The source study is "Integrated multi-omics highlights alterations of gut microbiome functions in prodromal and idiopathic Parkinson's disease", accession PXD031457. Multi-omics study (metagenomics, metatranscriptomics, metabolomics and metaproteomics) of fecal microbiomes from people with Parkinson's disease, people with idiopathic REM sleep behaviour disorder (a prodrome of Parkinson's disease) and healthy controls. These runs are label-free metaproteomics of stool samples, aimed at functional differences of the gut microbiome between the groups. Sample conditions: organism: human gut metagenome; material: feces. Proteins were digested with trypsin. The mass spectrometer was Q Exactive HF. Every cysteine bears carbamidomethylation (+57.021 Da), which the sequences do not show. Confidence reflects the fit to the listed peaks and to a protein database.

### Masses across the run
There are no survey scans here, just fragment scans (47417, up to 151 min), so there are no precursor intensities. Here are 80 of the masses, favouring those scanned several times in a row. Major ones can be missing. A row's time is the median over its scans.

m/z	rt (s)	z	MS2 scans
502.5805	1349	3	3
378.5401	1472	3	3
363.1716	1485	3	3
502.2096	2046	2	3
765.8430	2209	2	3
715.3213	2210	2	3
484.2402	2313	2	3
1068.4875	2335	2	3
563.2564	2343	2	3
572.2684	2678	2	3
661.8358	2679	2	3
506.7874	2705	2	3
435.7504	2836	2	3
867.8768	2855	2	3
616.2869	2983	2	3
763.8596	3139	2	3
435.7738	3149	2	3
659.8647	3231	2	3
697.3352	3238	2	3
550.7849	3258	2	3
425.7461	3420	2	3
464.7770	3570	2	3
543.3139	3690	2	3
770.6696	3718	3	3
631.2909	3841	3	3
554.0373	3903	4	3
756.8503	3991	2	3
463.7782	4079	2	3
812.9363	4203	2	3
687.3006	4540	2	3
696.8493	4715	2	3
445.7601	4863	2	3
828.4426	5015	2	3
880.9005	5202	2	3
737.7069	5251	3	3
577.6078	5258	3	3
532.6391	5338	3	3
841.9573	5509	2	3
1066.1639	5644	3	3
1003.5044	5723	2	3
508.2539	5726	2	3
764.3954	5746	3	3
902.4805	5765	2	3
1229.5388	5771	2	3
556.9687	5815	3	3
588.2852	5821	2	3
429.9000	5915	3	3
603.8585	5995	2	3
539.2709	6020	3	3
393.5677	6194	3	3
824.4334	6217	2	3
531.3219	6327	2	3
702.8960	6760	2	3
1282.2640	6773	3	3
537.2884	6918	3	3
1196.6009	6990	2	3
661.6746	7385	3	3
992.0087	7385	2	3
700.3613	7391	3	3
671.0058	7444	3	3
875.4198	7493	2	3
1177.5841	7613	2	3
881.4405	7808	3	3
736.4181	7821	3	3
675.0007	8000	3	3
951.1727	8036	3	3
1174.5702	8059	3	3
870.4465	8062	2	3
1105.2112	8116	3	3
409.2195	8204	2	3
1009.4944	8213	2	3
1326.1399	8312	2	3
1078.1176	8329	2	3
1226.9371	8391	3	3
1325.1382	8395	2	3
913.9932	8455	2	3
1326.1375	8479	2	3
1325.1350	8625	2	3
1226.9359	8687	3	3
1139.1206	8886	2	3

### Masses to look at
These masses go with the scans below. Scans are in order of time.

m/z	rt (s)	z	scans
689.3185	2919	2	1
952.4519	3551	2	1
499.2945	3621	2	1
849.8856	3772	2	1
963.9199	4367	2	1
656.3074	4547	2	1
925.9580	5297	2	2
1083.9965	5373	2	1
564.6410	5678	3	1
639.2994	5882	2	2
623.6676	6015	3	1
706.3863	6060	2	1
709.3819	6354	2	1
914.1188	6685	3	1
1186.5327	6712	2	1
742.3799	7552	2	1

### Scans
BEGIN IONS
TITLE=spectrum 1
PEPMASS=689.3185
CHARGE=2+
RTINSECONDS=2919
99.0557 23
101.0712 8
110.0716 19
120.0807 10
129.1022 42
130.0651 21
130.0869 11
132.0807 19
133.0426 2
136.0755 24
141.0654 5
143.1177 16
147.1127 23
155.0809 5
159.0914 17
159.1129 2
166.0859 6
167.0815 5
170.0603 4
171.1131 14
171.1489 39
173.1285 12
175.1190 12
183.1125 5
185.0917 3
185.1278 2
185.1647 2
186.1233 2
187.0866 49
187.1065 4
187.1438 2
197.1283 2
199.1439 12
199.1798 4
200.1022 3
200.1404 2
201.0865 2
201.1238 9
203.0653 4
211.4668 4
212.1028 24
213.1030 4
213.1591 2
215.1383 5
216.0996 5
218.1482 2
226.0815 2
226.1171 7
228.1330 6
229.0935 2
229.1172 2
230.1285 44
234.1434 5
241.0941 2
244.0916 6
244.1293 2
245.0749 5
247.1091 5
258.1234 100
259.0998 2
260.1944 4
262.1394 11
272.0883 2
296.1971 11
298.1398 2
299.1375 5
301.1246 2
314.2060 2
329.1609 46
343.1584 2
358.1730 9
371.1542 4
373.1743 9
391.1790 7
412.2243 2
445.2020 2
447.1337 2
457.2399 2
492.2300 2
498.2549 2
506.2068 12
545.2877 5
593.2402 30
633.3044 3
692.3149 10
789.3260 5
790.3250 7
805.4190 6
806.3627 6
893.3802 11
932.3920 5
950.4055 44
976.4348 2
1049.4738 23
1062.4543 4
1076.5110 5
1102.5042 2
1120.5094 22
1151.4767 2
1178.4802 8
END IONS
Interpretation: AWAVGSNVSDEDK (99%)
Assigned peaks:
y1 +K: 147.1127
y2 +D: 262.1394
y3 +E: 391.1790
y4 +D: 506.2068
y5 +S: 593.2402
y6 +V: 692.3149
y8 +SN: 893.3802
y9 +G: 950.4055
y10 +V: 1049.4738
y11 +A: 1120.5094
b2 +AW: 258.1234
b3 +A: 329.1609
y1-H2O: 129.1022
y1-NH3: 130.0869
y2-H2O: 244.1293
y3-H2O: 373.1743
y7-NH3: 789.3260
y9-H2O: 932.3920
y11-H2O: 1102.5042
a2: 230.1285
int(AV-CO): 143.1177
int(VS-CO): 159.1129
int(AV): 171.1131
int(VS): 187.1065
int(SD): 203.0653
int(AVG): 228.1330
int(DE): 245.0749
int(VGSN): 358.1730
int(SDED): 447.1337
immonium W: 159.0914

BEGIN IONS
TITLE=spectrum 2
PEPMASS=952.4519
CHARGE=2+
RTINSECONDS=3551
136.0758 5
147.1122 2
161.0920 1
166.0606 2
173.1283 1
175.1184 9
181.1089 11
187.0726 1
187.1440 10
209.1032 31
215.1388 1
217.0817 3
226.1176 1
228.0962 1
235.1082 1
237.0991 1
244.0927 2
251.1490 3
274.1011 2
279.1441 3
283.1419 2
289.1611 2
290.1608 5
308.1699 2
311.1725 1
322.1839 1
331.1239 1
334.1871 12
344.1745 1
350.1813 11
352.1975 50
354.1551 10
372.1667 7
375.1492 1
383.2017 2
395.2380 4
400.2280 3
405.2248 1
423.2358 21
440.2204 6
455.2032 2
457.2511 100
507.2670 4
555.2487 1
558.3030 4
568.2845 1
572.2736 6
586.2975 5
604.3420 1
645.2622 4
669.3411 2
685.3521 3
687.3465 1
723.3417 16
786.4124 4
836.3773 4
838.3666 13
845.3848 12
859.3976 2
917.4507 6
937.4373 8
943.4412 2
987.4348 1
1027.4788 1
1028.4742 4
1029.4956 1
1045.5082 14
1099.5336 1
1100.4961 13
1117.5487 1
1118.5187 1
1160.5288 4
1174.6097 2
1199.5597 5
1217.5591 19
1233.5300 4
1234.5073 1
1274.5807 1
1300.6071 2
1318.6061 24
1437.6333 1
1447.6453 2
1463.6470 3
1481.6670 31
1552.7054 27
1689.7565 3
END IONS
Interpretation: TIHAYTGDQMTLDGPQR (99%)
Assigned peaks:
y1 +R: 175.1184
y3 +PQ: 400.2280
y4 +G: 457.2511
y5 +D: 572.2736
y7 +TL: 786.4124
y8 +M: 917.4507
y9 +Q: 1045.5082
y10 +D: 1160.5288
y11 +G: 1217.5591
y12 +T: 1318.6061
y13 +Y: 1481.6670
y14 +A: 1552.7054
y15 +H: 1689.7565
y15 2+: 845.3848
b2 +TI: 215.1388
b3 +H: 352.1975
b4 +A: 423.2358
b5 +Y: 586.2975
b6 +T: 687.3465
b8 +GD: 859.3976
b13: 1447.6453
y3-NH3: 383.2017
y4-NH3: 440.2204
y5-NH3: 555.2487
y9-NH3: 1028.4742
y11-H2O: 1199.5597
y12-H2O: 1300.6071
y13-H2O: 1463.6470
y15-H2O 2+: 836.3773
b3-H2O: 334.1871
b4-H2O: 405.2248
b5-H2O: 568.2845
b6-H2O: 669.3411
a2: 187.1440
a4: 395.2380
a5: 558.3030
p-H2O 2+: 943.4412
int(HA-CO): 181.1089
int(HA): 209.1032
int(PQ): 226.1176
int(AY): 235.1082
int(DQ): 244.0927
int(IH): 251.1490
int(TGD): 274.1011
int(GPQ): 283.1419
int(HAY): 372.1667
immonium Y: 136.0758

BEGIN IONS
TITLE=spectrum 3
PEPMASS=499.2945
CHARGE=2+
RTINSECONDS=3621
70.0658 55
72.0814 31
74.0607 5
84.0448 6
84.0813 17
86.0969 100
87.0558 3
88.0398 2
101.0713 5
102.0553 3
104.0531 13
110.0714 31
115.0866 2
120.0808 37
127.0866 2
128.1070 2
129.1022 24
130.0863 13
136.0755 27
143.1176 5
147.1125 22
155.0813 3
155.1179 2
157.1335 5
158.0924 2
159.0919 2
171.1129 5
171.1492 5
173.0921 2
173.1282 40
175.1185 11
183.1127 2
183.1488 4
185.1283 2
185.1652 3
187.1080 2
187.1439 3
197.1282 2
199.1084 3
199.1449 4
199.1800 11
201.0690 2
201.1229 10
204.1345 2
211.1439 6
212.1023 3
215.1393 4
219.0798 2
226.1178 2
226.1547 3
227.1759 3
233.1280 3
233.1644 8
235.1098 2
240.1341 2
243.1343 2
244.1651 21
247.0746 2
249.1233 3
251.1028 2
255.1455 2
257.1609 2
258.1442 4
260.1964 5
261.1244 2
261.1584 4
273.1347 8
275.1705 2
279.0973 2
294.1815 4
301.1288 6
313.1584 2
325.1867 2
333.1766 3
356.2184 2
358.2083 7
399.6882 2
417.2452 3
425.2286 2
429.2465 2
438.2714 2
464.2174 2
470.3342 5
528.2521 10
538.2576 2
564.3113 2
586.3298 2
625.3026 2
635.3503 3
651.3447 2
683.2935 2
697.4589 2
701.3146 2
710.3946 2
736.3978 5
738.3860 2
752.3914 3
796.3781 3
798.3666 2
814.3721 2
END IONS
Interpretation: HYGGIPLIK (95%)
Assigned peaks:
y1 +K: 147.1125
y2 +I: 260.1964
y4 +PL: 470.3342
y7 +GGI: 697.4589
b2 +HY: 301.1288
b5 +GGI: 528.2521
b6 +P: 625.3026
b6 2+: 313.1584
b7 +L: 738.3860
y1-H2O: 129.1022
y1-NH3: 130.0863
a2: 273.1347
a7: 710.3946
int(GI-CO): 143.1176
int(GI): 171.1129
int(IP-CO): 183.1488
int(LI-CO): 199.1800
int(IP): 211.1439
int(LI): 227.1759
int(GGIP): 325.1867
immonium P: 70.0658
immonium K-NH3: 84.0813
immonium L/I: 86.0969
immonium H: 110.0714
immonium Y: 136.0755

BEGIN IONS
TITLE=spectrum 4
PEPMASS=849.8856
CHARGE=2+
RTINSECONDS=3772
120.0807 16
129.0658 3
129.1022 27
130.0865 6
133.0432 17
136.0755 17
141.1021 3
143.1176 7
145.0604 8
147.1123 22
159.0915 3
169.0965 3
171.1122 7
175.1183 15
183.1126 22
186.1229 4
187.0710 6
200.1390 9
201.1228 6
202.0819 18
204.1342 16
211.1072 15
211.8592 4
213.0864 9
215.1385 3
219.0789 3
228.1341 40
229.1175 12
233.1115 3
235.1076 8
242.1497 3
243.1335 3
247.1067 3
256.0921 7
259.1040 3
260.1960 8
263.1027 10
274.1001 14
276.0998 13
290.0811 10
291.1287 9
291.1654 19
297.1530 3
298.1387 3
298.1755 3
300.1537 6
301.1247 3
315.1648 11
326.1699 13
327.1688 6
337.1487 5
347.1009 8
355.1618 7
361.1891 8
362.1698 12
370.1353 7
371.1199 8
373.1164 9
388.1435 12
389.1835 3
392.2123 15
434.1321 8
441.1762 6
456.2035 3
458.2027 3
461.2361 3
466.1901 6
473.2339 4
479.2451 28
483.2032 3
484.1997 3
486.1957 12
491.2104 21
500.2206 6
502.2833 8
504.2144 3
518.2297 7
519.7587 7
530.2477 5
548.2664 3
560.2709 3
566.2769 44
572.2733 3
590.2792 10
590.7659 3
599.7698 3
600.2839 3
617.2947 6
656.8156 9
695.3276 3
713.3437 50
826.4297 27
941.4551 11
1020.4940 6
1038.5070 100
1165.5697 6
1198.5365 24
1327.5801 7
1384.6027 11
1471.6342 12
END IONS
Interpretation: LNSGECPDIFSSTSGK (99%)
Assigned peaks:
y1 +K: 147.1123
y2 +G: 204.1342
y3 +S: 291.1654
y4 +T: 392.2123
y5 +S: 479.2451
y6 +S: 566.2769
y7 +F: 713.3437
y8 +I: 826.4297
y9 +D: 941.4551
y10 +P: 1038.5070
y10 2+: 519.7587
y11 +C: 1198.5365
y11 2+: 599.7698
y12 +E: 1327.5801
y13 +G: 1384.6027
y14 +S: 1471.6342
b2 +LN: 228.1341
b3 +S: 315.1648
y1-H2O: 129.1022
y1-NH3: 130.0865
y2-H2O: 186.1229
y5-H2O: 461.2361
y6-H2O: 548.2664
y7-H2O: 695.3276
y10-H2O: 1020.4940
y11-H2O 2+: 590.7659
b2-NH3: 211.1072
b3-H2O: 297.1530
b3-NH3: 298.1387
b4-NH3: 355.1618
b5-NH3: 484.1997
a2: 200.1390
int(SG): 145.0604
int(GE): 187.0710
int(DI-CO): 201.1228
int(NS): 202.0819
int(PD): 213.0864
int(DI): 229.1175
int(FS): 235.1076
int(SGE-H2O): 256.0921
int(NSG): 259.1040
int(SGE): 274.1001
int(EC): 290.0811
int(PDI): 326.1699
int(GEC): 347.1009
int(CPD): 373.1164
int(NSGE): 388.1435
int(SGEC): 434.1321
int(PDIFS): 560.2709
immonium F: 120.0807
immonium C(cam): 133.0432

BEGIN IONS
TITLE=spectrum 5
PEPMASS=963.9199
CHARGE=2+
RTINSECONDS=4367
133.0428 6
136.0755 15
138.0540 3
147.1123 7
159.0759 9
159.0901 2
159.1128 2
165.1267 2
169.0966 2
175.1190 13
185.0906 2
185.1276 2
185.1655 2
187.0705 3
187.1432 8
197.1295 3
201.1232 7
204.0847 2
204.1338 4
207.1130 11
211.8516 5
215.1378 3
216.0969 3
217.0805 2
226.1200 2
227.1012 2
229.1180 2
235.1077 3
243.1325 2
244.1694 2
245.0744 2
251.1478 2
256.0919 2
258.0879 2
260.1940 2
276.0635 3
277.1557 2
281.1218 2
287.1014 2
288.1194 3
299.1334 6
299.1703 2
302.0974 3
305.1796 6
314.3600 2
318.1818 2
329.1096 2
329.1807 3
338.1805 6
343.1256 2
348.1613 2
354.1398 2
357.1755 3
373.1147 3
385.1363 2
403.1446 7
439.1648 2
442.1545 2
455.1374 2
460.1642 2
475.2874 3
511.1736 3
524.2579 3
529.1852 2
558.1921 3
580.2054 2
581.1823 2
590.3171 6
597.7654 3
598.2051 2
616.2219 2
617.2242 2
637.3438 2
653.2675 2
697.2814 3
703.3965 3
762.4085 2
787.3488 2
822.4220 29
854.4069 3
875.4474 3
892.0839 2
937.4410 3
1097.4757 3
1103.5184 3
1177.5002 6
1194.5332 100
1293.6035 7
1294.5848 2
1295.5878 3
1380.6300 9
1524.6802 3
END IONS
Interpretation: TGEDGSSVPCDGQLWYR (99%)
Assigned peaks:
y1 +R: 175.1190
y2 +Y: 338.1805
y3 +W: 524.2579
y4 +L: 637.3438
y6 +GQ: 822.4220
y7 +D: 937.4410
y8 +C: 1097.4757
y9 +P: 1194.5332
y9 2+: 597.7654
y10 +V: 1293.6035
y11 +S: 1380.6300
y13 +GS: 1524.6802
b2 +TG: 159.0759
b3 +E: 288.1194
b4 +D: 403.1446
b5 +G: 460.1642
y9-NH3: 1177.5002
b4-H2O: 385.1363
b5-H2O: 442.1545
b6-H2O: 529.1852
b7-H2O: 616.2219
int(GE): 187.0705
int(VP): 197.1295
int(ED-CO): 217.0805
int(ED): 245.0744
int(PC): 258.0879
int(CD): 276.0635
int(GQL): 299.1703
int(GED): 302.0974
int(PCD): 373.1147
int(PCDGQ): 558.1921
immonium C(cam): 133.0428
immonium Y: 136.0755
immonium W: 159.0901

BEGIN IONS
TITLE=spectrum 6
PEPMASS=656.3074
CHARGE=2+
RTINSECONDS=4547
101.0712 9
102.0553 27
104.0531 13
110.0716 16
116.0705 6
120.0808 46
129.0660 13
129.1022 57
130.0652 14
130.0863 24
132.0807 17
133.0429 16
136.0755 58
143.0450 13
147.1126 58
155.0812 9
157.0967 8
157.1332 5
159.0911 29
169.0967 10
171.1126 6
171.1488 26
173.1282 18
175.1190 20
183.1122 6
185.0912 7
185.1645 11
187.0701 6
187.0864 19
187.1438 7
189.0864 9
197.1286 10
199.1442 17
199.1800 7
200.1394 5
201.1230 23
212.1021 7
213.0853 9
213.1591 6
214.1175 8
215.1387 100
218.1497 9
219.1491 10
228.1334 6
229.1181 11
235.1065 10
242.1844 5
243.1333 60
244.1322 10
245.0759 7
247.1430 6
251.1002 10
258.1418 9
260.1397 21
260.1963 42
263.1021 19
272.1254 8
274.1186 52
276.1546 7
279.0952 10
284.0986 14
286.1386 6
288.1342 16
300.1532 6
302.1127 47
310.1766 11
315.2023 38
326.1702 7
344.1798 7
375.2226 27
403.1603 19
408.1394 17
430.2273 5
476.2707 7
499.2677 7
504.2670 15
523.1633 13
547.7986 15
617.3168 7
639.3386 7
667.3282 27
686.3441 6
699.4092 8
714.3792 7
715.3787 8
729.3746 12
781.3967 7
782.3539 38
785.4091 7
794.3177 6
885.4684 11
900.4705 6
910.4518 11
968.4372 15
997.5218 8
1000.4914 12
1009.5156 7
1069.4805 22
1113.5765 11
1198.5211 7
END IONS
Interpretation: IETWDYEDLK (99%)
Assigned peaks:
y1 +K: 147.1126
y2 +L: 260.1963
y3 +D: 375.2226
y4 +E: 504.2670
y5 +Y: 667.3282
y6 +D: 782.3539
y7 +W: 968.4372
y8 +T: 1069.4805
y9 +E: 1198.5211
b2 +IE: 243.1333
b3 +T: 344.1798
y1-H2O: 129.1022
y1-NH3: 130.0863
y2-H2O: 242.1844
b3-H2O: 326.1702
a2: 215.1387
int(TWD): 403.1603
int(DYE): 408.1394
int(DYED): 523.1633
immonium E: 102.0553
immonium Y: 136.0755
immonium W: 159.0911

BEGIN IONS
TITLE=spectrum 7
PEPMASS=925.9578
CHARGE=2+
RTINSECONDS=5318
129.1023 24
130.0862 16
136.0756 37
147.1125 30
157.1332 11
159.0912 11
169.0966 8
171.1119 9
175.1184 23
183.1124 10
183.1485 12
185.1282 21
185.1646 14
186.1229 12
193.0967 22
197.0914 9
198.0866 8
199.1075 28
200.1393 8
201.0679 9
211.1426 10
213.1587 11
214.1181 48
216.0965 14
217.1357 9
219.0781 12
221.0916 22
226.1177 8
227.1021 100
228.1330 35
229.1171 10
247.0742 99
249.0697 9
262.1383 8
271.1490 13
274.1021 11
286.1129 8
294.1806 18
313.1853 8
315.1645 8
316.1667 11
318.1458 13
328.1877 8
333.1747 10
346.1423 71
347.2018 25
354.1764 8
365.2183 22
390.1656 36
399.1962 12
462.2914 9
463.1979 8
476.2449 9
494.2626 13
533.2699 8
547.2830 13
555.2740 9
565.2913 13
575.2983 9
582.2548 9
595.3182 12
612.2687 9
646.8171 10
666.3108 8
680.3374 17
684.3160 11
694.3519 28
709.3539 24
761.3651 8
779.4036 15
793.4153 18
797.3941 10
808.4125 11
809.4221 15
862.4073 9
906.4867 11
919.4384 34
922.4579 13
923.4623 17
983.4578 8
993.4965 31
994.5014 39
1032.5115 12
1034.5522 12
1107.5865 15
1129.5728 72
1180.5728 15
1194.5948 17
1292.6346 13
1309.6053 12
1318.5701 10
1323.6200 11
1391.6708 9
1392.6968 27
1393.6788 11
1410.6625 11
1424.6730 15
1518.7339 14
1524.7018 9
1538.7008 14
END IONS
Interpretation: MDVIGNNIANVNTEAFK at M+1 (95%)
Assigned peaks:
y1 +K: 147.1125
y2 +F: 294.1806
y3 +A: 365.2183
y4 +E: 494.2626
y5 +T: 595.3182
y6 +N: 709.3539
y7 +V: 808.4125
y8 +N: 922.4579
y9 +A: 993.4965
y13: 1391.6708
b2 +MD: 247.0742
b3 +V: 346.1423
y1-H2O: 129.1023
y1-NH3: 130.0862
y4-H2O: 476.2449
y15-H2O 2+: 793.4153
b15-H2O: 1538.7008
a2: 219.0781
a3: 318.1458
int(GNN): 286.1129
int(VNT): 315.1645
int(DVI): 328.1877
int(IGNN): 399.1962
y7 13C: 809.4221
y8 13C: 923.4623
y9 13C: 994.5014

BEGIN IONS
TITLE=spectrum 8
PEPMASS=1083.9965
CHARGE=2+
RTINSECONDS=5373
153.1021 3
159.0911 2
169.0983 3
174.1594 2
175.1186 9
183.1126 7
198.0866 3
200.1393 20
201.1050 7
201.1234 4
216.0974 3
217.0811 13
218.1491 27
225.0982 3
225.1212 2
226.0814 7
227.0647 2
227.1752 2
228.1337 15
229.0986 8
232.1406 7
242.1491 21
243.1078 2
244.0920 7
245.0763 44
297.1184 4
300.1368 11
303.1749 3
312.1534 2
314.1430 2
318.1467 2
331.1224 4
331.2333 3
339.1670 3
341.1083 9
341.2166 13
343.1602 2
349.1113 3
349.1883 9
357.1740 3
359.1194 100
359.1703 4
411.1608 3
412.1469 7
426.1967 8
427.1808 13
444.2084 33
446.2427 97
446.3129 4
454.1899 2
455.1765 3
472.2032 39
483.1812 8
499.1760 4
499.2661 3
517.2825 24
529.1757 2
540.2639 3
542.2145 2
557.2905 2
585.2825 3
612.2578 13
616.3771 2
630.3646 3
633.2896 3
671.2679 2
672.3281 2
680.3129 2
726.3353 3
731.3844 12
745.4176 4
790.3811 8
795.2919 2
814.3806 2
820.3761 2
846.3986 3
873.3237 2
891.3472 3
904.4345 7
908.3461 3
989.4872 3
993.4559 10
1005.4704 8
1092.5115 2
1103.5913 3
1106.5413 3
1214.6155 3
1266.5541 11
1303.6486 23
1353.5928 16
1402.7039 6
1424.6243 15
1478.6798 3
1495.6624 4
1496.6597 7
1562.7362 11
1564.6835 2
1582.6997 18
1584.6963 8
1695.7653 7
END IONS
Interpretation: EDNIISAASCTTNCLAPMAK (99%)
Assigned peaks:
y2 +AK: 218.1491
y3 +M: 349.1883
y4 +P: 446.2427
y5 +A: 517.2825
y6 +L: 630.3646
y7 +C: 790.3811
y8 +N: 904.4345
y9 +T: 1005.4704
y10 +T: 1106.5413
y11 +C: 1266.5541
y12 +S: 1353.5928
y13 +A: 1424.6243
y14 +A: 1495.6624
y15 +S: 1582.6997
y16 +I: 1695.7653
b2 +ED: 245.0763
b3 +N: 359.1194
b4 +I: 472.2032
b5 +I: 585.2825
b6 +S: 672.3281
b8 +AA: 814.3806
y2-H2O: 200.1393
y2-NH3: 201.1234
y15-H2O: 1564.6835
b2-H2O: 227.0647
b3-H2O: 341.1083
b4-H2O: 454.1899
b4-NH3: 455.1765
b7-NH3: 726.3353
a2: 217.0811
a3: 331.1224
a4: 444.2084
a5: 557.2905
int(AP): 169.0983
int(TN-H2O): 198.0866
int(PM-CO): 201.1050
int(TN): 216.0974
int(II): 227.1752
int(NI): 228.1337
int(PM): 229.0986
int(APM): 300.1368
int(NII): 341.2166
int(DNI): 343.1602

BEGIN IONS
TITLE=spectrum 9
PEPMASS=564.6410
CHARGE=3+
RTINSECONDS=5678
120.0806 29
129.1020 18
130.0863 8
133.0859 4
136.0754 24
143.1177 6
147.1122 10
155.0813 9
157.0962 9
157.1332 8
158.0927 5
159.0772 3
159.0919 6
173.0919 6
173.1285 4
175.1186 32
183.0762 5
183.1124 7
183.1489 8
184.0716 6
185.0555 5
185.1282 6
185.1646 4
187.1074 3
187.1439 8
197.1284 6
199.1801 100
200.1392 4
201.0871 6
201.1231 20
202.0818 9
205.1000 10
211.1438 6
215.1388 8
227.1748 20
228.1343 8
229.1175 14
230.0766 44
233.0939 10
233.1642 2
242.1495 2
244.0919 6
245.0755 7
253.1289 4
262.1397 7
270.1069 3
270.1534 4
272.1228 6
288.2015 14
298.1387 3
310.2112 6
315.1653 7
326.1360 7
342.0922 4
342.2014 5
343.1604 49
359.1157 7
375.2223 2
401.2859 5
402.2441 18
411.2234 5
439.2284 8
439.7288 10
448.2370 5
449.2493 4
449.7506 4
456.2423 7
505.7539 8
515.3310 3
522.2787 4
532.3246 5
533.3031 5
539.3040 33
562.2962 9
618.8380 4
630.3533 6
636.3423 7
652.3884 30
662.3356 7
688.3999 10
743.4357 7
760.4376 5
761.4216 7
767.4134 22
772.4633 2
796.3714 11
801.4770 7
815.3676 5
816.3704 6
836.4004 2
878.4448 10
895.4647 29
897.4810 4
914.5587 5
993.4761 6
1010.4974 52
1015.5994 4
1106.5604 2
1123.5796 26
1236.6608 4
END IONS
Interpretation: unknown

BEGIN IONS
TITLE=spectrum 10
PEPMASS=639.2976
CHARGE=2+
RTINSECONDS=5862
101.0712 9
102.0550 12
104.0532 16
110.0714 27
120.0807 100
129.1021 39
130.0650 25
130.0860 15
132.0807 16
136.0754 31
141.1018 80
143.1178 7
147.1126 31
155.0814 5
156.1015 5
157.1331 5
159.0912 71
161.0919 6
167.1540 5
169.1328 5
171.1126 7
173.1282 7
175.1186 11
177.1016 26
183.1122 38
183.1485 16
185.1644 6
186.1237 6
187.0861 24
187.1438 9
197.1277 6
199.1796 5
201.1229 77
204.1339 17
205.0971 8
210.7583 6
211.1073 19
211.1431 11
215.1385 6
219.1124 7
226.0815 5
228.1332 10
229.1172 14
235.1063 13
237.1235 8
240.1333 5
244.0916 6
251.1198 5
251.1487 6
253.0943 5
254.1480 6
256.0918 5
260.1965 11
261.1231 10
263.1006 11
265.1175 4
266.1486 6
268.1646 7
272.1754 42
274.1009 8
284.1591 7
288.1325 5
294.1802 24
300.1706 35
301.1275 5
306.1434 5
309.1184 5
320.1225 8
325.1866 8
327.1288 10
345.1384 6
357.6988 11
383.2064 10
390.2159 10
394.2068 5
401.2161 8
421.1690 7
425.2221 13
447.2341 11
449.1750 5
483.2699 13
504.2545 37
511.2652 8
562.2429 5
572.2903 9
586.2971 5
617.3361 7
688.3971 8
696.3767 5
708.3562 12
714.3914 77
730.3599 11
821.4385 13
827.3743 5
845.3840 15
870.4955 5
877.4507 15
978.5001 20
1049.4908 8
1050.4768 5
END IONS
Interpretation: EVGFDSAFMFK (98%)
Assigned peaks:
y1 +K: 147.1126
y2 +F: 294.1802
y3 +M: 425.2221
y4 +F: 572.2903
y6 +SA: 730.3599
y7 +D: 845.3840
b2 +EV: 229.1172
y1-H2O: 129.1021
y1-NH3: 130.0860
y7-H2O: 827.3743
b2-H2O: 211.1073
a1: 102.0550
a2: 201.1229
int(DSA-H2O): 256.0918
int(DSA): 274.1009
int(SAF-H2O): 288.1325
int(SAF): 306.1434
int(GFD): 320.1225
int(FDSA): 421.1690
immonium M: 104.0532
immonium F: 120.0807

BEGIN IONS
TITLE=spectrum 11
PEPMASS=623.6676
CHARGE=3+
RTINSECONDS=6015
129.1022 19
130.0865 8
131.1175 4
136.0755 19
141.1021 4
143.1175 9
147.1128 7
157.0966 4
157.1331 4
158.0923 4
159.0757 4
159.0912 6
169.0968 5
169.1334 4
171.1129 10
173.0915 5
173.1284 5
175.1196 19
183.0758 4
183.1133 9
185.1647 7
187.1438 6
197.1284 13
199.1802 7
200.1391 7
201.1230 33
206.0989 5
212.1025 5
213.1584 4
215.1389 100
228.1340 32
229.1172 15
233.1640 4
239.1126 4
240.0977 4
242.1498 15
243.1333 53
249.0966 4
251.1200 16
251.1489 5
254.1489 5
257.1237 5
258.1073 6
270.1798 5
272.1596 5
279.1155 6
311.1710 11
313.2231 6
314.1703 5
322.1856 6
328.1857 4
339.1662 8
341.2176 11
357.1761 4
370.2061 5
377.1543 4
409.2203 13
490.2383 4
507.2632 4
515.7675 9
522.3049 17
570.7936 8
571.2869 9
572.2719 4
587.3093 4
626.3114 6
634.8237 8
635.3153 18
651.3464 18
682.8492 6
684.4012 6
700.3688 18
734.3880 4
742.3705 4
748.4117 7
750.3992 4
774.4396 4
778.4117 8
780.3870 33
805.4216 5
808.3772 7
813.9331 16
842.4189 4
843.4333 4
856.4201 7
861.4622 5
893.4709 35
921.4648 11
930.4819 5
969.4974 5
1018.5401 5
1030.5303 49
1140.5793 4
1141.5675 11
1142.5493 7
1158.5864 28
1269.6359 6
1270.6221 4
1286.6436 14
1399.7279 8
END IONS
Interpretation: LEAGVLQQHLEEISFR (99%)
Assigned peaks:
y1 +R: 175.1196
y2 +F: 322.1856
y3 +S: 409.2203
y4 +I: 522.3049
y5 +E: 651.3464
y6 +E: 780.3870
y7 +L: 893.4709
y8 +H: 1030.5303
y8 2+: 515.7675
y9 +Q: 1158.5864
y10 +Q: 1286.6436
y11 +L: 1399.7279
y11 2+: 700.3688
y13 2+ +GV: 778.4117
y14 2+ +A: 813.9331
b2 +LE: 243.1333
b3 +A: 314.1703
y1-NH3: 158.0923
y9-H2O: 1140.5793
y9-NH3: 1141.5675
y9-H2O 2+: 570.7936
y9-NH3 2+: 571.2869
y10-H2O 2+: 634.8237
y10-NH3 2+: 635.3153
y14-NH3 2+: 805.4216
a2: 215.1389
int(GV-CO): 129.1022
int(GV): 157.0966
int(IS-CO): 173.1284
int(IS-H2O): 183.1133
int(VL-CO): 185.1647
int(IS): 201.1230
int(VL): 213.1584
int(AGV): 228.1340
int(EAG-H2O): 240.0977
int(LQ): 242.1498
int(HL): 251.1489
int(QQ): 257.1237
int(EAG): 258.1073
int(GVL): 270.1798
int(VLQ): 341.2176
int(EAGV): 357.1761
int(LQQ): 370.2061
int(LQQH): 507.2632

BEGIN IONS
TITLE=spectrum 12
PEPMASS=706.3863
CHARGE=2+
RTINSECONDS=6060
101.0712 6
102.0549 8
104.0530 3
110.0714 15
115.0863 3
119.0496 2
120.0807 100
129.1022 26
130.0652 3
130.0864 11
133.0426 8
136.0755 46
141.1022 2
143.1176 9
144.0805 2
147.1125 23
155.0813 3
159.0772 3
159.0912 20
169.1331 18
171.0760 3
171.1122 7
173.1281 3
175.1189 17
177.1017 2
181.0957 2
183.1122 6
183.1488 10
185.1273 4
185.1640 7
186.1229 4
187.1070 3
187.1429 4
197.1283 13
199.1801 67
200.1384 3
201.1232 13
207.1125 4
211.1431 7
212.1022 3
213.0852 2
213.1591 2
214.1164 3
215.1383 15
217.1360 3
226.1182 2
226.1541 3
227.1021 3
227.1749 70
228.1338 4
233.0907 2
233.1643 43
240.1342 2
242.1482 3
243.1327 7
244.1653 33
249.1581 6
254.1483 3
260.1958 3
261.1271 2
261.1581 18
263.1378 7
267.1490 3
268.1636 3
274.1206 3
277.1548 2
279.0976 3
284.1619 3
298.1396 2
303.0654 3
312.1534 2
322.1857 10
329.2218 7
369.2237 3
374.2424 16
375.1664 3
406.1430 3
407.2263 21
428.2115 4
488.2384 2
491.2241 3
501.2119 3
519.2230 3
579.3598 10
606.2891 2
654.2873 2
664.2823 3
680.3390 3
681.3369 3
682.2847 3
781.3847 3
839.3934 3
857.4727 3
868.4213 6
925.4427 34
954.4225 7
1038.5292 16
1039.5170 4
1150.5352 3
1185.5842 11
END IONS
Interpretation: LLFLGSTCIYPK (99%)
Assigned peaks:
y1 +K: 147.1125
y2 +P: 244.1653
y3 +Y: 407.2263
y5 +CI: 680.3390
y6 +T: 781.3847
y7 +S: 868.4213
y8 +G: 925.4427
y9 +L: 1038.5292
y10 +F: 1185.5842
b2 +LL: 227.1749
b3 +F: 374.2424
y1-H2O: 129.1022
y1-NH3: 130.0864
y2-H2O: 226.1541
a2: 199.1801
int(LG-CO): 143.1176
int(LG): 171.1122
int(LF-CO): 233.1643
int(IY-CO): 249.1581
int(LF): 261.1581
int(CI): 274.1206
int(IY): 277.1548
int(TCI): 375.1664
immonium F: 120.0807
immonium C(cam): 133.0426
immonium Y: 136.0755

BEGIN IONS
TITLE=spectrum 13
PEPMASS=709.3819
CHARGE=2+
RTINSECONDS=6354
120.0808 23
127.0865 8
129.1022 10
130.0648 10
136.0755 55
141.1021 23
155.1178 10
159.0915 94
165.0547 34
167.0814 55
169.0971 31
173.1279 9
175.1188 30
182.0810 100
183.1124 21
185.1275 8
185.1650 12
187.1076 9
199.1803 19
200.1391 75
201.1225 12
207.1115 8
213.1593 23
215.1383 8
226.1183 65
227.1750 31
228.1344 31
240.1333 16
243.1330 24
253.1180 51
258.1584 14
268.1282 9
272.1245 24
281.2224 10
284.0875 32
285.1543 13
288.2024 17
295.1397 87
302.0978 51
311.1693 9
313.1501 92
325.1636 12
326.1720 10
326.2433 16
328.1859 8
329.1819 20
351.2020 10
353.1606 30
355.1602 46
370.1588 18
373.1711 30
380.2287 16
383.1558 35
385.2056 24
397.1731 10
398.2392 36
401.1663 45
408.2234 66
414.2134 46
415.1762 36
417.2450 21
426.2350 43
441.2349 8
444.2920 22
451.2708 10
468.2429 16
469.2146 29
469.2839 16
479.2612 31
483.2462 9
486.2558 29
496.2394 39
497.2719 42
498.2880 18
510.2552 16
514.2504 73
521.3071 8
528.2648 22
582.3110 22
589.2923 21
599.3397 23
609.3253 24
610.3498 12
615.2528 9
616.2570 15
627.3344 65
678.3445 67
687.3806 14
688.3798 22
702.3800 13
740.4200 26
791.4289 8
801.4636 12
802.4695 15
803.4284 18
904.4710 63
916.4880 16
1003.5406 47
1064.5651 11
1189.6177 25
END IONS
Interpretation: NLWVTTIGDELR at M+1 (98%)
Assigned peaks:
y1 +R: 175.1188
y2 +L: 288.2024
y3 +E: 417.2450
y5 +GD: 589.2923
y6 +I: 702.3800
y7 +T: 803.4284
y8 +T: 904.4710
y9 +V: 1003.5406
y10 +W: 1189.6177
b2 +NL: 228.1344
b3 +W: 414.2134
a2: 200.1391
immonium W: 159.0915

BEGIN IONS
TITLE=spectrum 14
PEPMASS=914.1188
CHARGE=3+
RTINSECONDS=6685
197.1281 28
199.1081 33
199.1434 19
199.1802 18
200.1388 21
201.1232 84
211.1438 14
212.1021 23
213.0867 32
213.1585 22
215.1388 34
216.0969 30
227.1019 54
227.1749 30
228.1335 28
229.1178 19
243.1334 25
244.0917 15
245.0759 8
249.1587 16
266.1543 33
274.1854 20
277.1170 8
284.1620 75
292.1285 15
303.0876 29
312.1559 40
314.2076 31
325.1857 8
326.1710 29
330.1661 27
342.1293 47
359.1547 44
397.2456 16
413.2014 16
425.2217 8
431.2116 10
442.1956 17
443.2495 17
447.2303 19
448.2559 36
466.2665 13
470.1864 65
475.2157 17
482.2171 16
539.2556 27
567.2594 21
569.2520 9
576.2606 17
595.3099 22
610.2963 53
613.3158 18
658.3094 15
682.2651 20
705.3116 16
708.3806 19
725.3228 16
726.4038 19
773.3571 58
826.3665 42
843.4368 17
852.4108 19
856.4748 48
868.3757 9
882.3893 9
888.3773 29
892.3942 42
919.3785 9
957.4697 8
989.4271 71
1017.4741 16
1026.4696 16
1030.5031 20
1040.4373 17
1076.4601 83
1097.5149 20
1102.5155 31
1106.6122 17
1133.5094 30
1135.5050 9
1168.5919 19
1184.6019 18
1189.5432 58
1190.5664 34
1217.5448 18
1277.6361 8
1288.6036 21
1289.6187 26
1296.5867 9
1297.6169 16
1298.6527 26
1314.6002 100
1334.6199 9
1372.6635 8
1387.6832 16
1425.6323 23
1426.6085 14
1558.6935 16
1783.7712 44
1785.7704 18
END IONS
Interpretation: LSTLESILVPEDQPDLYTDYYHK at M+1 (90%)
Assigned peaks:
y3 +YHK: 447.2303
y4 +Y: 610.2963
y5 +D: 725.3228
y6 +T: 826.3665
y7 +Y: 989.4271
y8 +L: 1102.5155
y9 +D: 1217.5448
y10 +P: 1314.6002
y14: 1783.7712
y14 2+: 892.3942
b2 +LS: 201.1232
y10-H2O: 1296.5867
y11-NH3: 1425.6323
b3-H2O: 284.1620
b4-H2O: 397.2456
b6-H2O: 613.3158
b7-H2O: 726.4038
b22-NH3 2+: 1288.6036
int(LES-H2O): 312.1559
int(SIL): 314.2076
int(VPE): 326.1710
int(LES): 330.1661
int(PED): 342.1293
int(STLE): 431.2116
int(LESI): 443.2495
int(PEDQ): 470.1864
int(PEDQPD): 682.2651
int(PDLYTD): 705.3116

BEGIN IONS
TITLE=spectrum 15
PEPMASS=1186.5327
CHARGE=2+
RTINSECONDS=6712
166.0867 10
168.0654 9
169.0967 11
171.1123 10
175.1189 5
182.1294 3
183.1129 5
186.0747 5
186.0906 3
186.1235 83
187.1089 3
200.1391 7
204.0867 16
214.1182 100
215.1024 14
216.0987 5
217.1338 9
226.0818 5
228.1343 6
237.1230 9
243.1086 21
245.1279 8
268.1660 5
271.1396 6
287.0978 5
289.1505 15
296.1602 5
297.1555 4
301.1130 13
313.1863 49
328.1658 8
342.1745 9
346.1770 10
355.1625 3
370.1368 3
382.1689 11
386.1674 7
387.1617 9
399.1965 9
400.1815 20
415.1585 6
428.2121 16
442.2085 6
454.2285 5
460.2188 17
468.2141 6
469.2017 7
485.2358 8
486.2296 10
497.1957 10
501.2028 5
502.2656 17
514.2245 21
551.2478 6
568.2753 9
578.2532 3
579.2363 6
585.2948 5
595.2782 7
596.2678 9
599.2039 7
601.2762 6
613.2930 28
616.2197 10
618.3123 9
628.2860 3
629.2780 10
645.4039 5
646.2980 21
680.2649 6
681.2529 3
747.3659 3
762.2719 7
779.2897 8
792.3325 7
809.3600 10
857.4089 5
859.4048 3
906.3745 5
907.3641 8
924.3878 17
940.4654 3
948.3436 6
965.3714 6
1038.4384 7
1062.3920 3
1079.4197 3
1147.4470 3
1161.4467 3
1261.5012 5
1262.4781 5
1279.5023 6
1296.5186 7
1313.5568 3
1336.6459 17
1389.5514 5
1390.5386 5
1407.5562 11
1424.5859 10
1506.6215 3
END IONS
Interpretation: NVVDGQPFTNWYDNGSNQVAF (90%)
Assigned peaks:
y1 +F: 166.0867
y2 +A: 237.1230
b2 +NV: 214.1182
b3 +V: 313.1863
b4 +D: 428.2121
b5 +G: 485.2358
b6 +Q: 613.2930
b8 +PF: 857.4089
b3-NH3: 296.1602
b6-H2O: 595.2782
b6-NH3: 596.2678
a2: 186.1235
a6: 585.2948
int(DNG): 287.0978
int(DGQ): 301.1130
int(PFT-H2O): 328.1658
int(NQV): 342.1745
int(PFT): 346.1770
int(GSNQ): 387.1617
int(VDGQ): 400.1815
int(PFTN): 460.2188
int(PFTNW): 646.2980
int(PFTNWY): 809.3600

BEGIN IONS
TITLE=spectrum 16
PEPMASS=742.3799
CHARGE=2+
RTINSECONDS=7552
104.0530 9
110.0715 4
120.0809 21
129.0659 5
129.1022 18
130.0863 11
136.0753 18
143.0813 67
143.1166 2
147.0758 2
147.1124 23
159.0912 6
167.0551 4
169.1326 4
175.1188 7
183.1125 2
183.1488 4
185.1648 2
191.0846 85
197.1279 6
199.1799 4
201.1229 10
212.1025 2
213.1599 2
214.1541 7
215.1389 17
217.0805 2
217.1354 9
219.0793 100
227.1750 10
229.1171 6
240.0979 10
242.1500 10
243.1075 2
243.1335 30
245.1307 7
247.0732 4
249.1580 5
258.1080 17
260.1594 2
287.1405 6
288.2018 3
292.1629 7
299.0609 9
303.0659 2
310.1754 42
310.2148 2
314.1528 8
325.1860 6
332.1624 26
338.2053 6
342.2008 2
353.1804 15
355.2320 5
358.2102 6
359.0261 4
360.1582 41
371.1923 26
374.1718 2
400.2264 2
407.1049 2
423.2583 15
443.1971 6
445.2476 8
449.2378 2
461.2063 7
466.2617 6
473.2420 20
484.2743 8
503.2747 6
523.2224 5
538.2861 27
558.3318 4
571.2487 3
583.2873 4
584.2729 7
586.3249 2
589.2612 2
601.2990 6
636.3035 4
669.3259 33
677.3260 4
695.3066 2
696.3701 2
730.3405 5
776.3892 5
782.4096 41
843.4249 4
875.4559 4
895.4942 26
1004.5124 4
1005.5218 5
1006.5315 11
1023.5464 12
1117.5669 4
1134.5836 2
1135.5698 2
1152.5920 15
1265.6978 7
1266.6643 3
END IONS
Interpretation: SMLEQILMDIYK (99%)
Assigned peaks:
y1 +K: 147.1124
y2 +Y: 310.1754
y3 +I: 423.2583
y4 +D: 538.2861
y5 +M: 669.3259
y6 +L: 782.4096
y7 +I: 895.4942
y8 +Q: 1023.5464
y9 +E: 1152.5920
b2 +SM: 219.0793
b3 +L: 332.1624
b4 +E: 461.2063
b5 +Q: 589.2612
y1-H2O: 129.1022
y1-NH3: 130.0863
y2-H2O: 292.1629
y8-NH3: 1006.5315
y8-H2O 2+: 503.2747
y9-H2O: 1134.5836
y9-NH3: 1135.5698
b3-H2O: 314.1528
b4-H2O: 443.1971
b5-H2O: 571.2487
a2: 191.0846
int(IL-CO): 199.1799
int(DI-CO): 201.1229
int(QI-CO): 214.1541
int(LE-CO): 215.1389
int(ML-CO): 217.1354
int(IL): 227.1750
int(DI): 229.1171
int(EQ-H2O): 240.0979
int(QI): 242.1500
int(LE): 243.1335
int(ML): 245.1307
int(MD): 247.0732
int(EQ): 258.1080
int(LEQ-H2O): 353.1804
int(QIL): 355.2320
int(LMD): 360.1582
int(LEQ): 371.1923
int(MLE): 374.1718
int(ILMD): 473.2420
int(LEQI): 484.2743
int(MDIY): 523.2224
immonium M: 104.0530
immonium Y: 136.0753

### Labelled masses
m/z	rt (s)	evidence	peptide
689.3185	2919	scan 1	AWAVGSNVSDEDK
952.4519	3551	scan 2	TIHAYTGDQMTLDGPQR
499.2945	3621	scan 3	HYGGIPLIK
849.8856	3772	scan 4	LNSGECPDIFSSTSGK
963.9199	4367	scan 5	TGEDGSSVPCDGQLWYR
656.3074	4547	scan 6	IETWDYEDLK
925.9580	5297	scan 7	MDVIGNNIANVNTEAFK at M+1
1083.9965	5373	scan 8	EDNIISAASCTTNCLAPMAK
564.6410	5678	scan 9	unknown
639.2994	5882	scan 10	EVGFDSAFMFK
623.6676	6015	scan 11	LEAGVLQQHLEEISFR
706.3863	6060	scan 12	LLFLGSTCIYPK
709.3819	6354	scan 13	NLWVTTIGDELR at M+1
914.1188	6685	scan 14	LSTLESILVPEDQPDLYTDYYHK at M+1
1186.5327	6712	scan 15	NVVDGQPFTNWYDNGSNQVAF
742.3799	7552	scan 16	SMLEQILMDIYK